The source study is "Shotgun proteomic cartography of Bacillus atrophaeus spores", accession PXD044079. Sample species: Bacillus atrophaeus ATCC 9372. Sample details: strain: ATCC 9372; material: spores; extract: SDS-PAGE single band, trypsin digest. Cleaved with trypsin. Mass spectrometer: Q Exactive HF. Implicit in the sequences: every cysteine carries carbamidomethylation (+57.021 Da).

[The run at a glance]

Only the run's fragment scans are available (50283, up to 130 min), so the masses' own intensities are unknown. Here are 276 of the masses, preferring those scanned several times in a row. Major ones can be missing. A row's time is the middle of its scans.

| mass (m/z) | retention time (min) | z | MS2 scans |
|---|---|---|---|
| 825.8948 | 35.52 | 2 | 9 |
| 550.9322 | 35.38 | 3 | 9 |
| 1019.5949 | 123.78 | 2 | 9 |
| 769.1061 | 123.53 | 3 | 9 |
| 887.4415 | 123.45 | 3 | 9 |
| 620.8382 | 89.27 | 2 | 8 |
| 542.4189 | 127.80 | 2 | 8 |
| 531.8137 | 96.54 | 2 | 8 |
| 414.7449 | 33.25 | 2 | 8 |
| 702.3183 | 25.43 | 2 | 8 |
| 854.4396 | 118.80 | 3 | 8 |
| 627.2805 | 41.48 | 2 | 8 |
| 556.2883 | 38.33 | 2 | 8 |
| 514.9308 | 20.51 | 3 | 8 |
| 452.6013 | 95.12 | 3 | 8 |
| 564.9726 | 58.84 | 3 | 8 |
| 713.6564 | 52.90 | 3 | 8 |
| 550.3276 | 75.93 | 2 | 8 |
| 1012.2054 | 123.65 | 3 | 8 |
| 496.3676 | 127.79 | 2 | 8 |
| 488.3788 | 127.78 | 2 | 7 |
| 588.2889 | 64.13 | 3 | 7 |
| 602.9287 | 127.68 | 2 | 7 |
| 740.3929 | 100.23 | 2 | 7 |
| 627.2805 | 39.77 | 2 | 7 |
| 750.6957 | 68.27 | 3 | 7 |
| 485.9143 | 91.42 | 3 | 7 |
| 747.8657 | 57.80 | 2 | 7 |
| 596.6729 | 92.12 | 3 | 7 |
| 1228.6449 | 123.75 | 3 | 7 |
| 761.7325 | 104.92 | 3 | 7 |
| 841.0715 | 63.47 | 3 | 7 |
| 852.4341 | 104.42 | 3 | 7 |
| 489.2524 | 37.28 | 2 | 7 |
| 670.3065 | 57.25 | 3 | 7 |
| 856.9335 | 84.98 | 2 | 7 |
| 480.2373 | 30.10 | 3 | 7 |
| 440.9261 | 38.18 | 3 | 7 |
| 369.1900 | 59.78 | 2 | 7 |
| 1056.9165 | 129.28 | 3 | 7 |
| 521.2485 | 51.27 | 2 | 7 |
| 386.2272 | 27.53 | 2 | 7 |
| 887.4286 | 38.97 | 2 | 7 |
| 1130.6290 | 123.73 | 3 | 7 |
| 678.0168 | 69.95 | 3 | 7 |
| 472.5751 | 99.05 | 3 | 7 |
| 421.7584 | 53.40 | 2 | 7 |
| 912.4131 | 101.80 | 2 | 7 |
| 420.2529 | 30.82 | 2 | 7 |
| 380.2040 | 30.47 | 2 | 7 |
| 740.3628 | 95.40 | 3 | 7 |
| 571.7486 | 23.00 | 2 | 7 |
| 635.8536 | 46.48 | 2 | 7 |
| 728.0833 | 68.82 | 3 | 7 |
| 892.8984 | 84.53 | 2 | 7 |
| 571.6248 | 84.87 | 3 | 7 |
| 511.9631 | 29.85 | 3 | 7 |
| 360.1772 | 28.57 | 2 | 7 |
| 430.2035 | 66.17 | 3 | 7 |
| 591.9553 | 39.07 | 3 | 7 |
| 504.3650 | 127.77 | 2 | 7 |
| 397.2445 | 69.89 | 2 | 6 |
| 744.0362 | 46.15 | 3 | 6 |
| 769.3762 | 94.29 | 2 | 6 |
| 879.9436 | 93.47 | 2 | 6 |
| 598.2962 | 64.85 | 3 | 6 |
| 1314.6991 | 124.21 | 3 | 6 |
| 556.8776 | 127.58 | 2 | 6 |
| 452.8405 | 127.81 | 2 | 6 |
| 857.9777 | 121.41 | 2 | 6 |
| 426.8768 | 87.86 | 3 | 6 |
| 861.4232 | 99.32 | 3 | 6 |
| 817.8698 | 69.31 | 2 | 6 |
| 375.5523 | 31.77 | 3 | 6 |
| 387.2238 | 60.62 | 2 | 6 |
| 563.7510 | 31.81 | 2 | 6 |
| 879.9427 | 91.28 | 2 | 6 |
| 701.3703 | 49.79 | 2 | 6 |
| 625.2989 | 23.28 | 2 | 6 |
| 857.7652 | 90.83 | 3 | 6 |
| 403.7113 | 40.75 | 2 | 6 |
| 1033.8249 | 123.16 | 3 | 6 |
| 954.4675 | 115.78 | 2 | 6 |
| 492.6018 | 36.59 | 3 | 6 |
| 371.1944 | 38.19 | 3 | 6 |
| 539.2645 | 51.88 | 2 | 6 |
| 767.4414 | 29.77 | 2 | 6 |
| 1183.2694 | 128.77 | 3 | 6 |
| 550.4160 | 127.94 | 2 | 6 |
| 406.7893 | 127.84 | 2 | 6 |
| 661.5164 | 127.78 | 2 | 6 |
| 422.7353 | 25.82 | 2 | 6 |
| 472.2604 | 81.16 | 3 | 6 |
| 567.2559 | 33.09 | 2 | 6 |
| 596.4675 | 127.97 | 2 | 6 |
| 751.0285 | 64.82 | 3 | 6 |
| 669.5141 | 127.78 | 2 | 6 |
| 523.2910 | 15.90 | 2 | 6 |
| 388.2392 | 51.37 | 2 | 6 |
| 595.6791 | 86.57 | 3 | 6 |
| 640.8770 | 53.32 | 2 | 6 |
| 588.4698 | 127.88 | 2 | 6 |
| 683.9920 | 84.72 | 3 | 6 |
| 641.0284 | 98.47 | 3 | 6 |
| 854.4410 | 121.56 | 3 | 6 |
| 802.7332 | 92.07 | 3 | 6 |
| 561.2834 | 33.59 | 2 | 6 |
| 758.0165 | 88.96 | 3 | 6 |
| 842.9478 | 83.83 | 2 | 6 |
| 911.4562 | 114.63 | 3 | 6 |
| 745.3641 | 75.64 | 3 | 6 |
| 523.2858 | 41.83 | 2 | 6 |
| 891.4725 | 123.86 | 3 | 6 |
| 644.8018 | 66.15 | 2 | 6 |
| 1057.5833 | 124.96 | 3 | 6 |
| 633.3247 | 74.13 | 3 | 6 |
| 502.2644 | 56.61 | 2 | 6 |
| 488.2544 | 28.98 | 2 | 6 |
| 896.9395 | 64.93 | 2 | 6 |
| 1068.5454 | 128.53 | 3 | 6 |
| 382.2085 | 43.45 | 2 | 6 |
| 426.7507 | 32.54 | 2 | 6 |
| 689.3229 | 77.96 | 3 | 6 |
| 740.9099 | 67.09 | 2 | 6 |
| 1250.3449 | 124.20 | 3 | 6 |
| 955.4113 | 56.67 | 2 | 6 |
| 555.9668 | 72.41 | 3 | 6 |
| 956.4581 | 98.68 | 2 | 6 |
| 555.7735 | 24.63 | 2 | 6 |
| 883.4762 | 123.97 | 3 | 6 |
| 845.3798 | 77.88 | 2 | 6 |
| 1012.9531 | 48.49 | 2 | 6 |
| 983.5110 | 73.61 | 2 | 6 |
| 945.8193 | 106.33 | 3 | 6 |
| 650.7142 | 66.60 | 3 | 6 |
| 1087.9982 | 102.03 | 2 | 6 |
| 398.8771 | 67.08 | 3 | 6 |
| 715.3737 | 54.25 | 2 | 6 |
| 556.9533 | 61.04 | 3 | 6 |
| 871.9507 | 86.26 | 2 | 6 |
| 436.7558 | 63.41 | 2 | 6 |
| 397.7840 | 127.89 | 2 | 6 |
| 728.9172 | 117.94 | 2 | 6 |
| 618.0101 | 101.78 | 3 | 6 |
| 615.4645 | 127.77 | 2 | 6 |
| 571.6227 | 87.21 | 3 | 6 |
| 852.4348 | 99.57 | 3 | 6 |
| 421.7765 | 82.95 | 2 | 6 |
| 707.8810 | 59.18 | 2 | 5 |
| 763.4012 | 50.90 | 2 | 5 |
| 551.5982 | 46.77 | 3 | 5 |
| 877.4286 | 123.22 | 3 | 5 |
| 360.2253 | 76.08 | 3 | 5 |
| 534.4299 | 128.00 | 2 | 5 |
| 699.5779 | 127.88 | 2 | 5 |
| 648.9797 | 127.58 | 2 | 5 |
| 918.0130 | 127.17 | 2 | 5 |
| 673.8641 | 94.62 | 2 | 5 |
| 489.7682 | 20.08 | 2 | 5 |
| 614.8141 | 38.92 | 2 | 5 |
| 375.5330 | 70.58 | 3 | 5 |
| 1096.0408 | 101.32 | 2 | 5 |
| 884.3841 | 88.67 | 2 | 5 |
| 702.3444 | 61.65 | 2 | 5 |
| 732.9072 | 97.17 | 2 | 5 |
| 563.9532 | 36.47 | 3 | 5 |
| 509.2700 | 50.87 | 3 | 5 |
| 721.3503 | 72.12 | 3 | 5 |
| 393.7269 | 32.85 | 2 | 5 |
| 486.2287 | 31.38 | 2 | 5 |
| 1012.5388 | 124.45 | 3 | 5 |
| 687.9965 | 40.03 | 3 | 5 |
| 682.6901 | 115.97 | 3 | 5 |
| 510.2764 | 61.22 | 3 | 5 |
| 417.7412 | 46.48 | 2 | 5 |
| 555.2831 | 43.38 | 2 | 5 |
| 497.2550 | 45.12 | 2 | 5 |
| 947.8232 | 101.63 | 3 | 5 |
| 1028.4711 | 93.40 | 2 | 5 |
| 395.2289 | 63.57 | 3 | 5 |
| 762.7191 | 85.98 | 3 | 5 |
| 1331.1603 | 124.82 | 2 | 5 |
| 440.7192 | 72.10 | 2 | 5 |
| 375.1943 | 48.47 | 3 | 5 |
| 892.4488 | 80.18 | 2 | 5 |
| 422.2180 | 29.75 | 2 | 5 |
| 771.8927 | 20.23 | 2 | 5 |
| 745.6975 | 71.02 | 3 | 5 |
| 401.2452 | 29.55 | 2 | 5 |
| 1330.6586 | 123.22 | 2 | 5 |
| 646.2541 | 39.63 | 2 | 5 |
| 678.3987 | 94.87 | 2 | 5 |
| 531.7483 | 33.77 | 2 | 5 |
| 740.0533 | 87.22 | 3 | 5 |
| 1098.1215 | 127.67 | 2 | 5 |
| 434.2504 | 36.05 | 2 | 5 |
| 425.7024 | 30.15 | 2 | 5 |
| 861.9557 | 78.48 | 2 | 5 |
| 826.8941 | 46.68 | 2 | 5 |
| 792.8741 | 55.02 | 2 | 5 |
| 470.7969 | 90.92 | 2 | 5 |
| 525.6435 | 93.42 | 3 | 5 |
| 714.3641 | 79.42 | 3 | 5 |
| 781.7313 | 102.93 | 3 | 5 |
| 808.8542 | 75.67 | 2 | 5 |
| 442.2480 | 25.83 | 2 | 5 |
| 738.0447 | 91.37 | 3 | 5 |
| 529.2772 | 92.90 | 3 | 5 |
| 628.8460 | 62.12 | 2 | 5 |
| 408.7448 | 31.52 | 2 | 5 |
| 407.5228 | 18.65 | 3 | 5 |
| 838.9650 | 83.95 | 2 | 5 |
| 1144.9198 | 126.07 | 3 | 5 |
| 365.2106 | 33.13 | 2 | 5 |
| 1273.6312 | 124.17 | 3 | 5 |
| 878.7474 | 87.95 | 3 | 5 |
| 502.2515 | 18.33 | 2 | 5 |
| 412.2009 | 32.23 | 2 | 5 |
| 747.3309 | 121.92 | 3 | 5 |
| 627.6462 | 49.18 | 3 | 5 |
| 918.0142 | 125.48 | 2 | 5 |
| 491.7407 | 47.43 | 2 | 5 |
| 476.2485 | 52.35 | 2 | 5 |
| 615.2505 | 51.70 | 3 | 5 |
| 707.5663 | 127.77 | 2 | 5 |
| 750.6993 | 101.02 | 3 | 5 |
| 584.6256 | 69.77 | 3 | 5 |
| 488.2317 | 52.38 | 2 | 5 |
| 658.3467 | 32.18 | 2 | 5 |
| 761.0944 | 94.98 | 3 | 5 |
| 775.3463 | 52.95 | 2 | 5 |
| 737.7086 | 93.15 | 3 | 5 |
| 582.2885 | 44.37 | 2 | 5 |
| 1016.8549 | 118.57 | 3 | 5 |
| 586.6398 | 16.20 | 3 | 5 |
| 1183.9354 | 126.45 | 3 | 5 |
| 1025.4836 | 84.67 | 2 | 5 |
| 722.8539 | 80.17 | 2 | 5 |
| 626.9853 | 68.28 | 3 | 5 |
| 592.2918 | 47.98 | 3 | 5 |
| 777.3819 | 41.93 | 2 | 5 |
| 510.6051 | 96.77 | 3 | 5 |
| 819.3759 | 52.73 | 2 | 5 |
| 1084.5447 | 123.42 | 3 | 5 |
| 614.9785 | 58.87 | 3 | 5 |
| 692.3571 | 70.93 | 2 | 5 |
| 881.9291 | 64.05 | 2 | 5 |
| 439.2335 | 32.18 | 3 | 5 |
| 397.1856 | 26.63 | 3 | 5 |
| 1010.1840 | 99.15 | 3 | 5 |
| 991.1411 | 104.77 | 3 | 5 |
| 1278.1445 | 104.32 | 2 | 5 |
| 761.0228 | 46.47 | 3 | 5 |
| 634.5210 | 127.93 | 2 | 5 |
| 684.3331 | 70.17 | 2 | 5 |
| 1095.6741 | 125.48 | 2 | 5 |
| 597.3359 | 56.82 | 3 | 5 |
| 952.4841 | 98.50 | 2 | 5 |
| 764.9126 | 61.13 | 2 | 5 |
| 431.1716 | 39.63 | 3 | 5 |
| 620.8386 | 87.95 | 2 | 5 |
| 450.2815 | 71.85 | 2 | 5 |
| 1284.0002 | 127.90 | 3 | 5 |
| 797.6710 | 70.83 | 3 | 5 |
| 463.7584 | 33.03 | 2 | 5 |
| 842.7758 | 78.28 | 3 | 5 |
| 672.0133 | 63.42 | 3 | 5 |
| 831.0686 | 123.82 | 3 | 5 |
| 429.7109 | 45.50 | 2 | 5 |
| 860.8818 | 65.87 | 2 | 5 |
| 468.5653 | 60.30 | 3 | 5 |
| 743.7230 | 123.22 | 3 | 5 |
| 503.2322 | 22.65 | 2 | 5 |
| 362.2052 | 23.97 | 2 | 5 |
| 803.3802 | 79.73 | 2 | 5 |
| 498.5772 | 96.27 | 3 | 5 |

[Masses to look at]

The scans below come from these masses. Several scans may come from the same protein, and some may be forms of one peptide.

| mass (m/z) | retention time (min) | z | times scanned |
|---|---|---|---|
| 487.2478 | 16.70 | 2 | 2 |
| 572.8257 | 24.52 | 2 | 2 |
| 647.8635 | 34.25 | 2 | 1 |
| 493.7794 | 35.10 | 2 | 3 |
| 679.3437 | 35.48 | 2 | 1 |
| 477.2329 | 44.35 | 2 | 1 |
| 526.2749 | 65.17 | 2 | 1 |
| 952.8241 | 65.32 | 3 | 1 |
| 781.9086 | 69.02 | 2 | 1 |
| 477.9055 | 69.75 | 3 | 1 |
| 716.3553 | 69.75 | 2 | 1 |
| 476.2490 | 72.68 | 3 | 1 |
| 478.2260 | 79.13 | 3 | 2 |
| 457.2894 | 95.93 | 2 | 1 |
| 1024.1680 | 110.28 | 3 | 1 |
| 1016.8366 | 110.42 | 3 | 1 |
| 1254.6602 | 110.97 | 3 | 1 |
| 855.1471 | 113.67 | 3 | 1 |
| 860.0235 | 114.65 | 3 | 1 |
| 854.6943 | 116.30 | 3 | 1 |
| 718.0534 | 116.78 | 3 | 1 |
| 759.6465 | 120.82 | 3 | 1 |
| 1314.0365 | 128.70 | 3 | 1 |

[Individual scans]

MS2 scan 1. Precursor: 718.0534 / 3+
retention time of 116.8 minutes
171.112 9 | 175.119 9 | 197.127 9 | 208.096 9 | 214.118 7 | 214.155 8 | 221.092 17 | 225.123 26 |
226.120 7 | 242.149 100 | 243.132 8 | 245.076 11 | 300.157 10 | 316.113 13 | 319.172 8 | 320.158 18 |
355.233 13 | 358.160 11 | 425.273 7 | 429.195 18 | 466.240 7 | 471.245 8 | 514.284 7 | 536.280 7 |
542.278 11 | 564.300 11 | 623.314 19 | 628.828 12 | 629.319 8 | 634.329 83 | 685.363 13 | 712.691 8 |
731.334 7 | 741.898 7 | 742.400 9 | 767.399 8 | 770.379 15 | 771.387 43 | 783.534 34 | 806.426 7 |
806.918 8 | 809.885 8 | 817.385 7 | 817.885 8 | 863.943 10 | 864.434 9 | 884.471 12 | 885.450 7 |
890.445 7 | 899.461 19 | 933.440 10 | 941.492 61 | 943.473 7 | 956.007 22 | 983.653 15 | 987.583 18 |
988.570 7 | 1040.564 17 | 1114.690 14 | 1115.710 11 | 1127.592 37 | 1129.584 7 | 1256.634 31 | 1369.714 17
Peak annotations: 175.12 is y1, 319.17 is y3, 466.24 is y4, 634.33 is y6, 771.39 is y7, 884.47 is y8, 941.49 is y9, 471.25 is y9^2+, 1040.56 is y10, 1127.59 is y11, 564.30 is y11^2+, 1256.63 is y12, 1369.71 is y13, 685.36 is y13^2+, 741.90 is y14^2+, 806.43 is y15^2+, 863.94 is y16^2+, 899.46 is y17^2+, 956.01 is y18^2+, 242.15 is b2, 355.23 is b3, 890.45 is y17-18^2+, 225.12 is b2-17, 214.16 is a2, 171.11 is int. GL, 243.13 is int. EL, 245.08 is int. DE, 300.16 is int. IAD, 316.11 is int. ADE, 358.16 is int. DEL, 429.20 is int. IADE, 742.40 is y14^2+ iso1
Match: LQIADELLESVGLHPAFGSR - near certain

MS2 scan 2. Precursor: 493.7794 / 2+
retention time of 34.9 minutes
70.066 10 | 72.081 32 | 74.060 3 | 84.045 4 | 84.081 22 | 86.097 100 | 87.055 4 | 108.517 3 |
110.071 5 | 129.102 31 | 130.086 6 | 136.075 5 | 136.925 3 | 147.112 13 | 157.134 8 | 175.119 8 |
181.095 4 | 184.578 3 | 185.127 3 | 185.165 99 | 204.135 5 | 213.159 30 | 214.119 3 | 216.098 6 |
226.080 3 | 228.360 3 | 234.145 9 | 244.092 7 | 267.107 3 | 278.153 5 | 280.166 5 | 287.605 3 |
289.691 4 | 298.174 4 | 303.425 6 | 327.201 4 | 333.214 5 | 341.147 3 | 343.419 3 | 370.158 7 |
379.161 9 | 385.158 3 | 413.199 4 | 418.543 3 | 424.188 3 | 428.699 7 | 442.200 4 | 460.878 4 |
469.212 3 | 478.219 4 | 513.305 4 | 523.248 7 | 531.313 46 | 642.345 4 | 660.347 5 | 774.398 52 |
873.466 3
Peak annotations: 147.11 is y1, 234.15 is y2, 333.21 is y3, 531.31 is y5, 774.40 is y7, 873.47 is y8, 213.16 is b2, 327.20 is b3, 129.10 is y1-18, 130.09 is y1-17, 513.31 is y5-18, 642.35 is y6-18, 185.17 is a2, 214.12 is int. VN, 216.10 is int. NE-28, 226.08 is int. NE-18, 244.09 is int. NE, 280.17 is int. PTV-18, 298.17 is int. PTV, 341.15 is int. NEP, 70.07 is imm P, 72.08 is imm V, 74.06 is imm T, 84.05 is imm E-18, 84.08 is imm K-17, 86.10 is imm L/I, 87.06 is imm N
Match: LVNEPTVSK - near certain

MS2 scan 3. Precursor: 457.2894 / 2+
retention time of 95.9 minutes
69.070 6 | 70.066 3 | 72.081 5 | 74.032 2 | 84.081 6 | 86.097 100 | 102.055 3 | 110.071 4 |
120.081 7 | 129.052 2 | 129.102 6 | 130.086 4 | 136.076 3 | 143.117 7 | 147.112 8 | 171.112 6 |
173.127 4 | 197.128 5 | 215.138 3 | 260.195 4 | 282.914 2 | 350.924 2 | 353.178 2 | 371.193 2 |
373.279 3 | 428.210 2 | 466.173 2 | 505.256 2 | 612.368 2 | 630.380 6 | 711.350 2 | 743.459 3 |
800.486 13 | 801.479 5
Peak annotations: 147.11 is y1, 260.20 is y2, 373.28 is y3, 630.38 is y5, 743.46 is y6, 800.49 is y7, 171.11 is b2, 129.10 is y1-18, 130.09 is y1-17, 612.37 is y5-18, 143.12 is a2, 353.18 is int. IEQ-18, 371.19 is int. IEQ, 428.21 is int. GIEQ, 84.08 is imm K-17, 86.10 is imm L/I, 102.06 is imm E
Match: IGIEQLLK - near certain

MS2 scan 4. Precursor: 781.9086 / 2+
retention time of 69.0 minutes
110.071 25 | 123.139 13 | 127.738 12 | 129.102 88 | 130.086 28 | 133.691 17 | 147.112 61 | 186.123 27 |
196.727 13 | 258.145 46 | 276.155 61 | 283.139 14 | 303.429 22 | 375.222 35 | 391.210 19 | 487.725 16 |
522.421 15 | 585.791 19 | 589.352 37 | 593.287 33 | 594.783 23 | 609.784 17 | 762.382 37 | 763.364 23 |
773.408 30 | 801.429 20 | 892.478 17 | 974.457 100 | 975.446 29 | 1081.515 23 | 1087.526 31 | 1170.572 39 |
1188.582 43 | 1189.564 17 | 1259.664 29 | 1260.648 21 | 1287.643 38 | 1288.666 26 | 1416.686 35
Peak annotations: 147.11 is y1, 276.16 is y2, 375.22 is y3, 589.35 is y5, 801.43 is y7, 391.21 is b3, 762.38 is b6, 974.46 is b8, 487.73 is b8^2+, 1087.53 is b9, 1188.58 is b10, 594.78 is b10^2+, 1287.64 is b11, 1416.69 is b12, 129.10 is y1-18, 130.09 is y1-17, 258.15 is y2-18, 1170.57 is b10-18, 585.79 is b10-18^2+, 1259.66 is a11, 773.41 is precursor-17^2+
Match: AYRLEEPDLTVEK - near certain

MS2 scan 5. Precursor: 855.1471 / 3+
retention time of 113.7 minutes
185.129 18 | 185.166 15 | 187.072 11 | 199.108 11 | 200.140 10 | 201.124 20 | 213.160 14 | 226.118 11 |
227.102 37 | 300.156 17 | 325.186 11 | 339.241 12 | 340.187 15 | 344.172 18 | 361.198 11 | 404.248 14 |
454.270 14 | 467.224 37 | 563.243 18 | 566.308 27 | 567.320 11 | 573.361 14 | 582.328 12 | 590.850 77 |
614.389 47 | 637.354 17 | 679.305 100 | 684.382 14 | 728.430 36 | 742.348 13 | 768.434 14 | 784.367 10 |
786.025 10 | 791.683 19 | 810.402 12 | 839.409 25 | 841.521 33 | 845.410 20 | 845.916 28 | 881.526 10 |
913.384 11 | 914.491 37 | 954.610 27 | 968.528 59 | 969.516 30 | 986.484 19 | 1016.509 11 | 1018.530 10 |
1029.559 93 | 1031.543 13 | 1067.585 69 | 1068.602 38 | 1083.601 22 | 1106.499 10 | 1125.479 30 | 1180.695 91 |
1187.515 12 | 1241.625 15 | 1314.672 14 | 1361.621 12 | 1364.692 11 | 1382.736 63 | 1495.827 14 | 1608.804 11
Peak annotations: 404.25 is y3, 614.39 is y5, 728.43 is y6, 841.52 is y7, 954.61 is y8, 1495.83 is y13, 187.07 is b2, 300.16 is b3, 742.35 is b7, 968.53 is b9, 1067.59 is b10, 1180.70 is b11, 590.85 is b11^2+, 1382.74 is b13, 1608.80 is b15, 582.33 is y10-17^2+, 325.19 is int. LNP, 339.24 is int. PIK, 340.19 is int. PEL, 567.32 is int. PELLN
Match: ADIFSAHLLVLSDPELLNPIKEK at M+1 - near certain

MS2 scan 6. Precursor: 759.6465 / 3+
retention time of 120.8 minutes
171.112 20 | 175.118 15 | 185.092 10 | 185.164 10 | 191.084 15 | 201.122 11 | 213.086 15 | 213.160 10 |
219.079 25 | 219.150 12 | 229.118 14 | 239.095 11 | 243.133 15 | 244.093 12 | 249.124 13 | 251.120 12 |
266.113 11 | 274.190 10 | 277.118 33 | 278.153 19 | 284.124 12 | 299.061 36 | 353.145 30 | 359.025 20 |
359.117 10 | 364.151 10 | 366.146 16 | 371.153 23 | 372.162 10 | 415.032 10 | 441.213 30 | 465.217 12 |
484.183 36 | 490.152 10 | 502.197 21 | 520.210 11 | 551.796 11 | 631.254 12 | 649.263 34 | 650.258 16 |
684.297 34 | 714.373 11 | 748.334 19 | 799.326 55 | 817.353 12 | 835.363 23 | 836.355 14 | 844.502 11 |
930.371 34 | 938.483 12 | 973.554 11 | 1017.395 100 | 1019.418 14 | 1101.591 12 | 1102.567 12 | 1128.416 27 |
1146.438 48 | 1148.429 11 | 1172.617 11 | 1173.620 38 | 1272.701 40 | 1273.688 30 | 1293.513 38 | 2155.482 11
Peak annotations: 278.15 is y2, 441.21 is y3, 684.30 is y5, 799.33 is y6, 930.37 is y7, 1017.40 is y8, 1146.44 is y9, 1293.51 is y10, 520.21 is b5, 277.12 is y4-17^2+, 1128.42 is y9-18, 213.09 is b2-18, 284.12 is b3-18, 371.15 is b4-18, 502.20 is b5-18, 649.26 is b6-18, 748.33 is b7-18, 835.36 is b8-18, 191.08 is int. SM-28, 219.08 is int. SM, 244.09 is int. NE, 359.12 is int. DNE, 364.15 is int. FES, 366.15 is int. SMF, 465.22 is int. SMFV
Match: ETASMFVSMFESMDNEYMK - near certain

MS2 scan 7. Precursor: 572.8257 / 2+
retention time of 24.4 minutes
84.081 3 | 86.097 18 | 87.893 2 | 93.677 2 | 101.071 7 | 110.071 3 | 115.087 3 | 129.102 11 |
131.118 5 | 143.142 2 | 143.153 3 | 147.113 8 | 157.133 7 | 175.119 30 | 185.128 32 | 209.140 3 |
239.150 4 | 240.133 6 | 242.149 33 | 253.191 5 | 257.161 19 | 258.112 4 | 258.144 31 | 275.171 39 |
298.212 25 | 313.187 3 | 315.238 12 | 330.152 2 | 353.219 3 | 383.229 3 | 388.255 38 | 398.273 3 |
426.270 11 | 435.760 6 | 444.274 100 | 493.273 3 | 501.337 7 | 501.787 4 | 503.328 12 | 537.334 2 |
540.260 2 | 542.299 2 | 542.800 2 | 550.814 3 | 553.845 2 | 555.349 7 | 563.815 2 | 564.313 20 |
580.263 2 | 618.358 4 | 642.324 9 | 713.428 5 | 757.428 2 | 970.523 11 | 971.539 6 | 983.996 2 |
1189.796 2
Peak annotations: 175.12 is y1, 503.33 is y4, 618.36 is y5, 444.27 is y7^2+, 501.79 is y8^2+, 258.11 is b3, 642.32 is b6, 970.52 is b9, 757.43 is y6-17, 435.76 is y7-17^2+, 493.27 is y8-17^2+, 115.09 is a2, 563.82 is precursor-18^2+, 564.31 is precursor-17^2+, 84.08 is imm K-17, 86.10 is imm L/I
Match: AADIRDVTKR - very likely

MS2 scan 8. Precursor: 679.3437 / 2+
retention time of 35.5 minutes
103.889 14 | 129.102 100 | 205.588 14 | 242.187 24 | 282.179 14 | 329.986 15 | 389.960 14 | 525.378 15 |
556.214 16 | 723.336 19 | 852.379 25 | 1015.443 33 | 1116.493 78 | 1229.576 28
Peak annotations: 723.34 is y5, 852.38 is y6, 1015.44 is y7, 1116.49 is y8, 1229.58 is y9, 242.19 is b2
Match: KLTYEEYQQR - near certain

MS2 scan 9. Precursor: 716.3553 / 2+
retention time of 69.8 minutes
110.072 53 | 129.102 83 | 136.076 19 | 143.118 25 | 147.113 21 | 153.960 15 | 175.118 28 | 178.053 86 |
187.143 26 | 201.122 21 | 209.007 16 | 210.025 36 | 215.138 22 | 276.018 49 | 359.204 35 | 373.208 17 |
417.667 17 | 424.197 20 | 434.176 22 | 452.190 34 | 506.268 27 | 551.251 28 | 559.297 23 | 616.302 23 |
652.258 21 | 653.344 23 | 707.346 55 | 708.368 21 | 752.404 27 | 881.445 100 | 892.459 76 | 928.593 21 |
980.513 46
Peak annotations: 175.12 is y1, 359.20 is y3, 506.27 is y4, 653.34 is y5, 752.40 is y6, 881.45 is y7, 980.51 is y8, 559.30 is y9^2+, 616.30 is y11^2+, 452.19 is b5, 551.25 is b6, 434.18 is b5-18, 707.35 is precursor-18^2+, 110.07 is imm H
Match: EAGGHVEVFFPSR - near certain

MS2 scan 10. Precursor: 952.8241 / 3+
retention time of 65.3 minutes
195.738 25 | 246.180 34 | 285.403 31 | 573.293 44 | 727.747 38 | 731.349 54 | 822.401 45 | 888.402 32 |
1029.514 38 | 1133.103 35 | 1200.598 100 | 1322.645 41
Peak annotations: 246.18 is y2, 573.29 is y5, 731.35 is y7, 1029.51 is y10, 1200.60 is y23^2+, 1322.65 is y25^2+, 822.40 is b15^2+
Match: LVN[Deamidated]EPTVSKDGHHVELAANIGTPDDVK - toss-up; or LVNEPTVSKDGHHVELAANIGTPDDVK at M+1 - toss-up
Deamidation and a 13C precursor both add about 1 Da.

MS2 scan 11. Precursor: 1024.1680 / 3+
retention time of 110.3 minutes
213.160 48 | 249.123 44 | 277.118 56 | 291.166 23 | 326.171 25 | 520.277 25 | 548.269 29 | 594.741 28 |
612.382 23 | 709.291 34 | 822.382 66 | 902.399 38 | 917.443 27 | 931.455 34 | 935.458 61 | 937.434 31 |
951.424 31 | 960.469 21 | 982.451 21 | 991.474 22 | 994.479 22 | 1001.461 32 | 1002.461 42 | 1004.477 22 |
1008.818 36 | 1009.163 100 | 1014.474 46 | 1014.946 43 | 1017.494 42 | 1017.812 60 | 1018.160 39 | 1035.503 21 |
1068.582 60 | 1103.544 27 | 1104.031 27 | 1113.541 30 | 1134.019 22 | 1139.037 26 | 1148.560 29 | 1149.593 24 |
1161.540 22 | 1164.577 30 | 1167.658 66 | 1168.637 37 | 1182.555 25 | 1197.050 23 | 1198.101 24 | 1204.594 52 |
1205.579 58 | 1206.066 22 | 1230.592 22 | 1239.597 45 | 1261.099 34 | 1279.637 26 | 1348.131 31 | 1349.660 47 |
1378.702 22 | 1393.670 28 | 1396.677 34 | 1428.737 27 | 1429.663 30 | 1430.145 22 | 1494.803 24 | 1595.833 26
Peak annotations: 709.29 is y6, 822.38 is y7, 935.46 is y8, 1148.56 is y10, 1134.02 is y20^2+, 1429.66 is y25^2+, 213.16 is b2, 1348.13 is b24^2+, 917.44 is y8-18, 1017.49 is y9-17, 1002.46 is b9-17, 1396.68 is b25-17^2+, 1018.16 is precursor-18^3+
Match: VLYDAEISQIHQSVTDTNVILSMDNSR + a sodium ion in place of a proton (+21.982 Da) (site open) - toss-up

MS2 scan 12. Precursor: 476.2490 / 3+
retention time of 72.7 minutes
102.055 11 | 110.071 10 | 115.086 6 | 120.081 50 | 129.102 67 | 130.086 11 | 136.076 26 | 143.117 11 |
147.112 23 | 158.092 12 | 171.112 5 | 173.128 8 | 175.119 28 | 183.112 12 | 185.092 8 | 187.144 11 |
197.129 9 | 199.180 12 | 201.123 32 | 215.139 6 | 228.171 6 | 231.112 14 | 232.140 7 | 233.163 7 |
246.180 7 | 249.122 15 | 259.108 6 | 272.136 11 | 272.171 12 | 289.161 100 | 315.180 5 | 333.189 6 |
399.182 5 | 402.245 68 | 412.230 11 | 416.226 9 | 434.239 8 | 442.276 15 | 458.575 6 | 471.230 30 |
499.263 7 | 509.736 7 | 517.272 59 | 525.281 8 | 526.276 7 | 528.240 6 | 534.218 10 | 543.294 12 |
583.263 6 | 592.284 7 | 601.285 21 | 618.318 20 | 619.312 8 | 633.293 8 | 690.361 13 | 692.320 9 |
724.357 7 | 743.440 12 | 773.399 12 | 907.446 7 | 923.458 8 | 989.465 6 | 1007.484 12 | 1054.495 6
Peak annotations: 175.12 is y1, 232.14 is y2, 289.16 is y3, 402.25 is y4, 517.27 is y5, 618.32 is y6, 923.46 is y9, 526.28 is y10^2+, 158.09 is y1-17, 272.14 is y3-17, 499.26 is y5-18, 259.11 is b2-18, 543.29 is b5-18, 690.36 is b6-18, 1007.48 is b9-18, 102.06 is a1, 249.12 is a2, 143.12 is int. IG-28, 171.11 is int. IG, 228.17 is int. VK, 333.19 is int. KGF, 434.24 is int. KGFT, 120.08 is imm F
Match: EFVKGFTTDIGGR - near certain

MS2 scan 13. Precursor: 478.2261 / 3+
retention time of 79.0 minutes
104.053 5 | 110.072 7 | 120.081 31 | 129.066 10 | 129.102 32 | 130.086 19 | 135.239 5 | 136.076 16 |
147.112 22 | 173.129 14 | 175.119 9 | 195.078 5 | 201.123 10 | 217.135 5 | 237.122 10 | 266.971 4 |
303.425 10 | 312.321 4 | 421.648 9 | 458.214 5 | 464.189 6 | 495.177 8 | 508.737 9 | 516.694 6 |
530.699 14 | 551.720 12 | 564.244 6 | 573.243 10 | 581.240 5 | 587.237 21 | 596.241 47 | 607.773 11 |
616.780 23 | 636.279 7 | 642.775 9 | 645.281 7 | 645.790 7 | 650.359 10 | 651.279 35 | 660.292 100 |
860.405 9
Peak annotations: 147.11 is y1, 645.28 is y5, 508.74 is y9^2+, 616.78 is y11^2+, 660.29 is y12^2+, 201.12 is b2, 129.10 is y1-18, 130.09 is y1-17, 607.77 is y11-18^2+, 651.28 is y12-18^2+, 173.13 is a2, 120.08 is imm F
Match: ISSESVNAEFALK with a calcium ion in place of two protons (+37.947 Da); the site is not settled - toss-up

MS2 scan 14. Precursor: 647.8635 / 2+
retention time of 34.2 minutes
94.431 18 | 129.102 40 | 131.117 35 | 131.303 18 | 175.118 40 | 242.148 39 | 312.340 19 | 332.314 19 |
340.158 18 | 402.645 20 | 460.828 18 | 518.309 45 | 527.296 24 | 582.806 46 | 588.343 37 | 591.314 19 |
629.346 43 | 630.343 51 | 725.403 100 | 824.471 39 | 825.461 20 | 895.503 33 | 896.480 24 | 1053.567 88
Peak annotations: 175.12 is y1, 588.34 is y5, 725.40 is y6, 824.47 is y7, 895.50 is y8, 1053.57 is y10, 527.30 is y10^2+, 591.31 is y11^2+, 242.15 is b2, 582.81 is y11-17^2+
Match: LQGTAVHAIQTR - near certain

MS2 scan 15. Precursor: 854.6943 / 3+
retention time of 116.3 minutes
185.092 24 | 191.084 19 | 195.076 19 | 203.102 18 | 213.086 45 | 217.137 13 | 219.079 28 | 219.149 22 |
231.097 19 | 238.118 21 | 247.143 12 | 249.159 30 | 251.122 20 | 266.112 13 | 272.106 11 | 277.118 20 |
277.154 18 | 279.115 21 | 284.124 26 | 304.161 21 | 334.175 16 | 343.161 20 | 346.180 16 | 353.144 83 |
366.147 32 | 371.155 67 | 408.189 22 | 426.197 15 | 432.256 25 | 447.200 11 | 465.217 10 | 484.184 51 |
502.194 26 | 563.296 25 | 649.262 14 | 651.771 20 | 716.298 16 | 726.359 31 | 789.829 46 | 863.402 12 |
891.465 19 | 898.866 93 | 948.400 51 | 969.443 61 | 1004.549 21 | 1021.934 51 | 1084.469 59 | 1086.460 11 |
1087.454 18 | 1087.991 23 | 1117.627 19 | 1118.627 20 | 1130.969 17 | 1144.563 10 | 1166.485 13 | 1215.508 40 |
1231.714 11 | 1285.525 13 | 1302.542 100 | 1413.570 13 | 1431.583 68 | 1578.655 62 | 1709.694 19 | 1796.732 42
Compared with scan 6, this peptide measures about 285.14 Da heavier. Moved by the same mass: scan 6's y2 to 563.30 (y4 here), y3 to 726.36 (y5 here), y5 to 969.44 (y7 here), y6 to 1084.47 (y8 here), y7 to 1215.51 (y9 here).
Peak annotations: 304.16 is y2, 432.26 is y3, 563.30 is y4, 726.36 is y5, 969.44 is y7, 1084.47 is y8, 1215.51 is y9, 1302.54 is y10, 651.77 is y10^2+, 1431.58 is y11, 716.30 is y11^2+, 1578.66 is y12, 789.83 is y12^2+, 1709.69 is y13, 1796.73 is y14, 898.87 is y14^2+, 948.40 is y15^2+, 1021.93 is y16^2+, 1087.45 is y17^2+, 1130.97 is y18^2+, 1166.49 is y19^2+, 231.10 is b2, 1285.53 is y10-17, 1413.57 is y11-18, 213.09 is b2-18, 284.12 is b3-18, 371.16 is b4-18, 502.19 is b5-18, 649.26 is b6-18, 203.10 is a2, 191.08 is int. SM-28, 219.08 is int. SM, 219.15 is int. FV-28, 247.14 is int. FV, 251.12 is int. MF-28, 277.12 is int. FE, 279.12 is int. MF, 334.18 is int. FVS, 366.15 is int. SMF, 465.22 is int. SMFV
Match: ETASMFVSMFESMDNEYMKER - near certain

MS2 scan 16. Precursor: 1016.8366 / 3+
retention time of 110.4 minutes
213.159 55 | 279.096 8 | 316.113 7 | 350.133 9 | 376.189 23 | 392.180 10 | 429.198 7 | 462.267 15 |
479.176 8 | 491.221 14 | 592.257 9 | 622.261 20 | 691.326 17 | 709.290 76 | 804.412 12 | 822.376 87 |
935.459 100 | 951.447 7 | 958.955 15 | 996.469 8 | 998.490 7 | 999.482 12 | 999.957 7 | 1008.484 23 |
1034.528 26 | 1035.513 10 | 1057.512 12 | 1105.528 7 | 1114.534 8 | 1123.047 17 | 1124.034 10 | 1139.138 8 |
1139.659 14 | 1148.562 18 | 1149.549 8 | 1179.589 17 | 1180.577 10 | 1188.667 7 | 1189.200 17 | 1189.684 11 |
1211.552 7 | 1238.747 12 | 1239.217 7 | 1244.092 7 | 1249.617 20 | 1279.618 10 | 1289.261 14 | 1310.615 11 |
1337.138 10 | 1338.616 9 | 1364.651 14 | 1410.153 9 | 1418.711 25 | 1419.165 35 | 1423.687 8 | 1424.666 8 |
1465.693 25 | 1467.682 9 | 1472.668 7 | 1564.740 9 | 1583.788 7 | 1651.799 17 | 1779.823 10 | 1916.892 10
Peak annotations: 376.19 is y3, 491.22 is y4, 622.26 is y5, 709.29 is y6, 822.38 is y7, 935.46 is y8, 1034.53 is y9, 1148.56 is y10, 1249.62 is y11, 1364.65 is y12, 1465.69 is y13, 1564.74 is y14, 1651.80 is y15, 1779.82 is y16, 1916.89 is y17, 958.96 is y17^2+, 1123.05 is y20^2+, 1179.59 is y21^2+, 1244.09 is y22^2+, 1279.62 is y23^2+, 213.16 is b2, 691.33 is b6, 804.41 is b7, 1583.79 is b14, 1057.51 is b19^2+, 1337.14 is b24^2+, 1114.53 is y20-17^2+, 1410.15 is y25-17^2+, 1467.68 is b13-17, 999.48 is b18-17^2+, 279.10 is int. YD, 316.11 is int. DAE, 350.13 is int. YDA, 392.18 is int. LYD, 429.20 is int. DAEI, 479.18 is int. YDAE
Match: VLYDAEISQIHQSVTDTNVILSMDNSR - near certain

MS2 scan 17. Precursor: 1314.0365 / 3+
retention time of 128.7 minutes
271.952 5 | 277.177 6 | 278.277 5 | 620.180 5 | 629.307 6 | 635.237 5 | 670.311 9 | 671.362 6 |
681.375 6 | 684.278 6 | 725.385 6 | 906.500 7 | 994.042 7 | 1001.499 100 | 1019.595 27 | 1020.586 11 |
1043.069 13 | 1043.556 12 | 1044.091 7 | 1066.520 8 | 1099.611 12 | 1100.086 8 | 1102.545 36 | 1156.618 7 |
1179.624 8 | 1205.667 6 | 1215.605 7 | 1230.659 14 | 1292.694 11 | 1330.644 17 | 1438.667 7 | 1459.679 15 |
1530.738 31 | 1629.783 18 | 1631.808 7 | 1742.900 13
Peak annotations: 1001.50 is y9, 1102.55 is y10, 1330.64 is y12, 1459.68 is y13, 1530.74 is y14, 1629.78 is y15, 1742.90 is y16, 906.50 is b9, 1019.60 is b10, 1043.07 is b20^2+, 1099.61 is b21^2+, 1205.67 is b23^2+
Match: VTGHLLGVEIPNPSLISEEVIIVAEDLTPSDTAQLNR - very likely

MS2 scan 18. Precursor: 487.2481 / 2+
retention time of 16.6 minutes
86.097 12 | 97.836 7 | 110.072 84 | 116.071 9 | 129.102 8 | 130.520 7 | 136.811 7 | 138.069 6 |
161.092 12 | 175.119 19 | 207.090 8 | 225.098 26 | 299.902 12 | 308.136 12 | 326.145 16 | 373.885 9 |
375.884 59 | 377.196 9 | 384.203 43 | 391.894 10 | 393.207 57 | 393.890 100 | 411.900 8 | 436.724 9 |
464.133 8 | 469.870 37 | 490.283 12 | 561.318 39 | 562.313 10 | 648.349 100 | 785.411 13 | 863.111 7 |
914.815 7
Peak annotations: 175.12 is y1, 377.20 is y3, 490.28 is y4, 561.32 is y5, 648.35 is y6, 785.41 is y7, 393.21 is y7^2+, 436.72 is y8^2+, 326.15 is b3, 207.09 is b4^2+, 384.20 is y7-18^2+, 308.14 is b3-18, 161.09 is a2, 225.10 is int. SH, 86.10 is imm L/I, 110.07 is imm H
Match: TSHSAIMAR - near certain

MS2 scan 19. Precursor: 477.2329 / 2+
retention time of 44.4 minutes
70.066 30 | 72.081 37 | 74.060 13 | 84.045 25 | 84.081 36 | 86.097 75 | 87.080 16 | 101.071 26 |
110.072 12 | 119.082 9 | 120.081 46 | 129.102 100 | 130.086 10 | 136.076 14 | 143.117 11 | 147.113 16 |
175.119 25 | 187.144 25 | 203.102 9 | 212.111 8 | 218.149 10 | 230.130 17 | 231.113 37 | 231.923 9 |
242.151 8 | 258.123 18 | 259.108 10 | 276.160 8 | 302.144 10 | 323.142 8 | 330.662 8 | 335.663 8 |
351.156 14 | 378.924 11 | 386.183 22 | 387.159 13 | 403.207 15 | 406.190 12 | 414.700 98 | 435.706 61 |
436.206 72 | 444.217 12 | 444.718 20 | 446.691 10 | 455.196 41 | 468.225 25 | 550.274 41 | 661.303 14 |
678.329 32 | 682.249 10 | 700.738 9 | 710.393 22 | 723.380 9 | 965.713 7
Peak annotations: 175.12 is y1, 403.21 is y3, 550.27 is y4, 678.33 is y5, 661.30 is y5-17, 258.12 is b2-18, 259.11 is b2-17, 386.18 is b3-18, 387.16 is b3-17, 101.07 is a1, 468.23 is precursor-18^2+, 84.05 is imm Q-17, 120.08 is imm F
Match: QFQFNNR - very likely

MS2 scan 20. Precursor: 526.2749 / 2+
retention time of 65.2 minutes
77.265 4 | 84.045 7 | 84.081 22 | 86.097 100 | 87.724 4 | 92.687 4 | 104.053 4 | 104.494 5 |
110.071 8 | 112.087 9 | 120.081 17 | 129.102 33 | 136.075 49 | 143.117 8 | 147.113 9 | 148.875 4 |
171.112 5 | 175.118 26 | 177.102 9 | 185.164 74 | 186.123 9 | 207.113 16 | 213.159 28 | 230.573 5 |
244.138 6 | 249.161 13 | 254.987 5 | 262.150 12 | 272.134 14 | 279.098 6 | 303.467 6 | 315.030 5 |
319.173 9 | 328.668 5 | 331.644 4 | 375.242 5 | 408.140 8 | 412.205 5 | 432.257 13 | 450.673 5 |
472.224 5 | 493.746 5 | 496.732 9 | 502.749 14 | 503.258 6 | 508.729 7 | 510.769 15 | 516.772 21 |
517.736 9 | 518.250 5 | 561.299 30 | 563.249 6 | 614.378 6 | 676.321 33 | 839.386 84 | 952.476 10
Peak annotations: 175.12 is y1, 262.15 is y2, 319.17 is y3, 432.26 is y4, 561.30 is y5, 676.32 is y6, 839.39 is y7, 952.48 is y8, 213.16 is b2, 244.14 is y2-18, 185.16 is a2, 143.12 is int. LG-28, 171.11 is int. LG, 279.10 is int. YD, 408.14 is int. YDE, 84.05 is imm E-18, 86.10 is imm L/I, 112.09 is imm R-17, 136.08 is imm Y
Match: VLYDELGSR - near certain

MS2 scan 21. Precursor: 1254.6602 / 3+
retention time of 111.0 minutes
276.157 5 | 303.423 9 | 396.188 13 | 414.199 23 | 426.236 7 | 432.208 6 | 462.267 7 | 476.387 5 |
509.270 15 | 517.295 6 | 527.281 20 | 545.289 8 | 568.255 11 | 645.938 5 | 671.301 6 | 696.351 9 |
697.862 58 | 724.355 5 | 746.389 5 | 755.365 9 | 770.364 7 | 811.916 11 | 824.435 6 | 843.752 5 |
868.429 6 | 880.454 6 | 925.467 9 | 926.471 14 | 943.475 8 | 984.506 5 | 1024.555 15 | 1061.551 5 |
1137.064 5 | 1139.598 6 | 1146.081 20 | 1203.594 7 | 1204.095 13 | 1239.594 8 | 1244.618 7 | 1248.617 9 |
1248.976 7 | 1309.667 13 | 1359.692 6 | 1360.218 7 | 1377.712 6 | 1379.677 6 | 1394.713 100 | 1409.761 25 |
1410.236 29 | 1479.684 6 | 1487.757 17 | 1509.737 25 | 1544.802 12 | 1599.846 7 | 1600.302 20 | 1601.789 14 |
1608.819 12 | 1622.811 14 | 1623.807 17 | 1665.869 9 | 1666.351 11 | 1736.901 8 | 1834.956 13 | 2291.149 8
Peak annotations: 276.16 is y2, 568.26 is y4, 696.35 is y5, 824.44 is y6, 462.27 is y7^2+, 1024.56 is y8, 1139.60 is y9, 1394.71 is y12, 697.86 is y12^2+, 1509.74 is y13, 755.37 is y13^2+, 1622.81 is y14, 811.92 is y14^2+, 1834.96 is y16, 2291.15 is y21, 1146.08 is y21^2+, 1203.59 is y22^2+, 1309.67 is y24^2+, 1409.76 is y26^2+, 1487.76 is y28^2+, 1544.80 is y29^2+, 1608.82 is y30^2+, 432.21 is b5, 545.29 is b6, 943.48 is b10, 1377.71 is y12-17, 1137.06 is y21-18^2+, 1244.62 is y23-17^2+, 1599.85 is y30-18^2+, 1600.30 is y30-17^2+, 414.20 is b5-18, 527.28 is b6-18, 770.36 is b8-17, 925.47 is b10-18, 926.47 is b10-17, 1736.90 is b18-18, 517.30 is a6, 1248.62 is precursor-17^3+, 1204.10 is y22^2+ iso1, 1623.81 is y14 iso1
Match: TATGTIQNGVTVIVDGINGDVIIDPSADTVKKYEEK at M+1 - near certain

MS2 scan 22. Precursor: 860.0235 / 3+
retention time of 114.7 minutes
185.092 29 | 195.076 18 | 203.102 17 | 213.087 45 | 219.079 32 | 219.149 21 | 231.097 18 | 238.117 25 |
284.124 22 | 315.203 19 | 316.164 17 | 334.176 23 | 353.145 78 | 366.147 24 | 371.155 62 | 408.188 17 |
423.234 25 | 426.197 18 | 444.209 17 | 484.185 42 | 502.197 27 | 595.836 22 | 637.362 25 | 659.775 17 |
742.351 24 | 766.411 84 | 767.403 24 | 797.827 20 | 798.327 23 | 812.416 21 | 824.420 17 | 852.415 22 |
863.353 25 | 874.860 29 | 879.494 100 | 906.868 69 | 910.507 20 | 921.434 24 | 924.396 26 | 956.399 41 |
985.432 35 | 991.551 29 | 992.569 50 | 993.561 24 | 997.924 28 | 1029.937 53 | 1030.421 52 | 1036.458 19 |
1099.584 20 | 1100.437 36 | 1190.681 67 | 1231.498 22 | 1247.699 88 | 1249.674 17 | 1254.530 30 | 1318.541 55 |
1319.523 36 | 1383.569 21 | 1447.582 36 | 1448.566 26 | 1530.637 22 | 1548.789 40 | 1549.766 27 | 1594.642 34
Relative to scan 15, the neutral mass is about 15.99 Da heavier. The peaks in common include that scan's b2. Shifted by that mass, divided by the ion's charge: that scan's y5 to 742.35, y7 to 985.43, y9 to 1231.50, y10 to 1318.54, y10^2+ to 659.78.
Peak annotations: 742.35 is y5, 985.43 is y7, 1231.50 is y9, 1318.54 is y10, 659.78 is y10^2+, 1447.58 is y11, 1594.64 is y12, 797.83 is y12^2+, 863.35 is y13^2+, 906.87 is y14^2+, 956.40 is y15^2+, 1029.94 is y16^2+, 231.10 is b2, 874.86 is y14-64^2+, 924.40 is y15-64^2+, 213.09 is b2-18, 284.12 is b3-18, 371.16 is b4-18, 502.20 is b5-18, 203.10 is a2, 316.16 is int. FVS-18, 334.18 is int. FVS, 366.15 is int. SMF, 798.33 is y12^2+ iso1
Match: ETASMFVSMFESMDNEYM[Oxidation]KER - near certain

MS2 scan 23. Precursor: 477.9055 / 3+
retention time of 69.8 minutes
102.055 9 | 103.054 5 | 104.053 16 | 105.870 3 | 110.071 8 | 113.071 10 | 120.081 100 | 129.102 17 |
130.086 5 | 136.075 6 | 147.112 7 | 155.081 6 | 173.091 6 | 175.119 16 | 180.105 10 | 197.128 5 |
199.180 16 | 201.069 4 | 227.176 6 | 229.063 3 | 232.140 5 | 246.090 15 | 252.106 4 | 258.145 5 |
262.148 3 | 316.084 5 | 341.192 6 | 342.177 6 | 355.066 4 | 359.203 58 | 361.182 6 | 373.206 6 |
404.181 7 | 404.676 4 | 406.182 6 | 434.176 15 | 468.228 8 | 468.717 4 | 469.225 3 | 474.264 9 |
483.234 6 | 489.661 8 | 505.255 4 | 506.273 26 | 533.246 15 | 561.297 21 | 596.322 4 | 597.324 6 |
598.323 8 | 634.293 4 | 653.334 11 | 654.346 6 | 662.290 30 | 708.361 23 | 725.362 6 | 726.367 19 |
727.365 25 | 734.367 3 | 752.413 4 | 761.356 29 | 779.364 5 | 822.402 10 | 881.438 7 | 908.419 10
Same neutral mass as scan 9, in a different charge state and at about the same time. Shared peaks include scan 9's y1, y3, y4, y5, y6 and y7.
Peak annotations: 175.12 is y1, 262.15 is y2, 359.20 is y3, 180.11 is y3^2+, 506.27 is y4, 653.33 is y5, 752.41 is y6, 881.44 is y7, 779.36 is b8, 341.19 is y3-18, 342.18 is y3-17, 434.18 is b5-18, 533.25 is b6-18, 662.29 is b7-18, 761.36 is b8-18, 908.42 is b9-18, 102.06 is a1, 173.09 is a2, 252.11 is int. GGH, 110.07 is imm H, 120.08 is imm F
Match: EAGGHVEVFFPSR - near certain

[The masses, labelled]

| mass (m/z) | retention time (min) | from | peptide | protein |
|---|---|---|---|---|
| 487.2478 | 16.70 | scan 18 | TSHSAIMAR | Phosphoenolpyruvate-protein phosphotransferase (A0ABM5LVL8) |
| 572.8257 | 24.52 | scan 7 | AADIRDVTKR | Phosphoenolpyruvate-protein phosphotransferase (A0ABM5LVL8) |
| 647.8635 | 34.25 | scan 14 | LQGTAVHAIQTR | Cardiolipin synthase (A0ABN3ZFX8) |
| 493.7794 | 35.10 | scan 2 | LVNEPTVSK | Phosphoenolpyruvate-protein phosphotransferase (A0ABM5LVL8) |
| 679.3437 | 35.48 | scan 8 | KLTYEEYQQR | Cardiolipin synthase (A0ABN3ZFX8) |
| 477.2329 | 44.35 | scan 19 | QFQFNNR | Cardiolipin synthase (A0ABN3ZFX8) |
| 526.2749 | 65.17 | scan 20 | VLYDELGSR | Cardiolipin synthase (A0ABN3ZFX8) |
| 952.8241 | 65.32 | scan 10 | LVN[Deamidated]EPTVSKDGHHVELAANIGTPDDVK (uncertain) | Phosphoenolpyruvate-protein phosphotransferase (A0ABM5LVL8) |
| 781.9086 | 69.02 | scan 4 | AYRLEEPDLTVEK | Phosphoenolpyruvate-protein phosphotransferase (A0ABM5LVL8) |
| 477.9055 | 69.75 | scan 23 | EAGGHVEVFFPSR | Cardiolipin synthase (A0ABN3ZFX8) |
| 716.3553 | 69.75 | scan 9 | EAGGHVEVFFPSR | Cardiolipin synthase (A0ABN3ZFX8) |
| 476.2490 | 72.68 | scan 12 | EFVKGFTTDIGGR | Phosphoenolpyruvate-protein phosphotransferase (A0ABM5LVL8) |
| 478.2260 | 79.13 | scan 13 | ISSESVNAEFALK with a calcium ion in place of two protons (+37.947 Da); the site is not settled (only a guess) | Phosphoenolpyruvate-protein phosphotransferase (A0ABM5LVL8), if the peptide is right |
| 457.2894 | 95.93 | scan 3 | IGIEQLLK | Cardiolipin synthase (A0ABN3ZFX8) |
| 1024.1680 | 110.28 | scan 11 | VLYDAEISQIHQSVTDTNVILSMDNSR plus a sodium ion in place of a proton (+21.982 Da), site not determined (only a guess) | KRT2 of Homo sapiens (or a close relative), a contaminant, if the peptide is right |
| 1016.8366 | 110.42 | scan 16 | VLYDAEISQIHQSVTDTNVILSMDNSR | KRT2 of Homo sapiens (or a close relative), a contaminant |
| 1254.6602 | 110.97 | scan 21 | TATGTIQNGVTVIVDGINGDVIIDPSADTVKKYEEK at M+1 | Phosphoenolpyruvate-protein phosphotransferase (A0ABM5LVL8) |
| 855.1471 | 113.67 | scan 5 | ADIFSAHLLVLSDPELLNPIKEK at M+1 | Phosphoenolpyruvate-protein phosphotransferase (A0ABM5LVL8) |
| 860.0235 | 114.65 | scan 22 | ETASMFVSMFESMDNEYM[Oxidation]KER | Phosphoenolpyruvate-protein phosphotransferase (A0ABM5LVL8) |
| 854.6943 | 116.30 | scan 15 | ETASMFVSMFESMDNEYMKER | Phosphoenolpyruvate-protein phosphotransferase (A0ABM5LVL8) |
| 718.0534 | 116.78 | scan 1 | LQIADELLESVGLHPAFGSR | Cell wall oligopeptide ABC transporter (ATP binding protein) (A0ABN3ZC44) |
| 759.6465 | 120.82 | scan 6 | ETASMFVSMFESMDNEYMK | Phosphoenolpyruvate-protein phosphotransferase (A0ABM5LVL8) |
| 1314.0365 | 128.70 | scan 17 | VTGHLLGVEIPNPSLISEEVIIVAEDLTPSDTAQLNR | Phosphoenolpyruvate-protein phosphotransferase (A0ABM5LVL8) |

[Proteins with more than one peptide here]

- Scans 2, 4, 5, 6, 7, 10, 12, 15, 17, 18, 21 and 22: 11 peptides of Phosphoenolpyruvate-protein phosphotransferase (BATR1942_04720, A0ABM5LVL8). These scans cover residues 18-30, 70-92, 106-195, 207-242 and 256-282 of its 571 residues. Scan 13 may belong here too.
- Scans 3, 8, 9, 14, 19, 20 and 23: 6 peptides of Cardiolipin synthase (BATR1942_16250, A0ABN3ZFX8). These scans cover residues 72-79, 89-95, 177-185, 197-209, 261-272 and 455-464 of its 482 residues.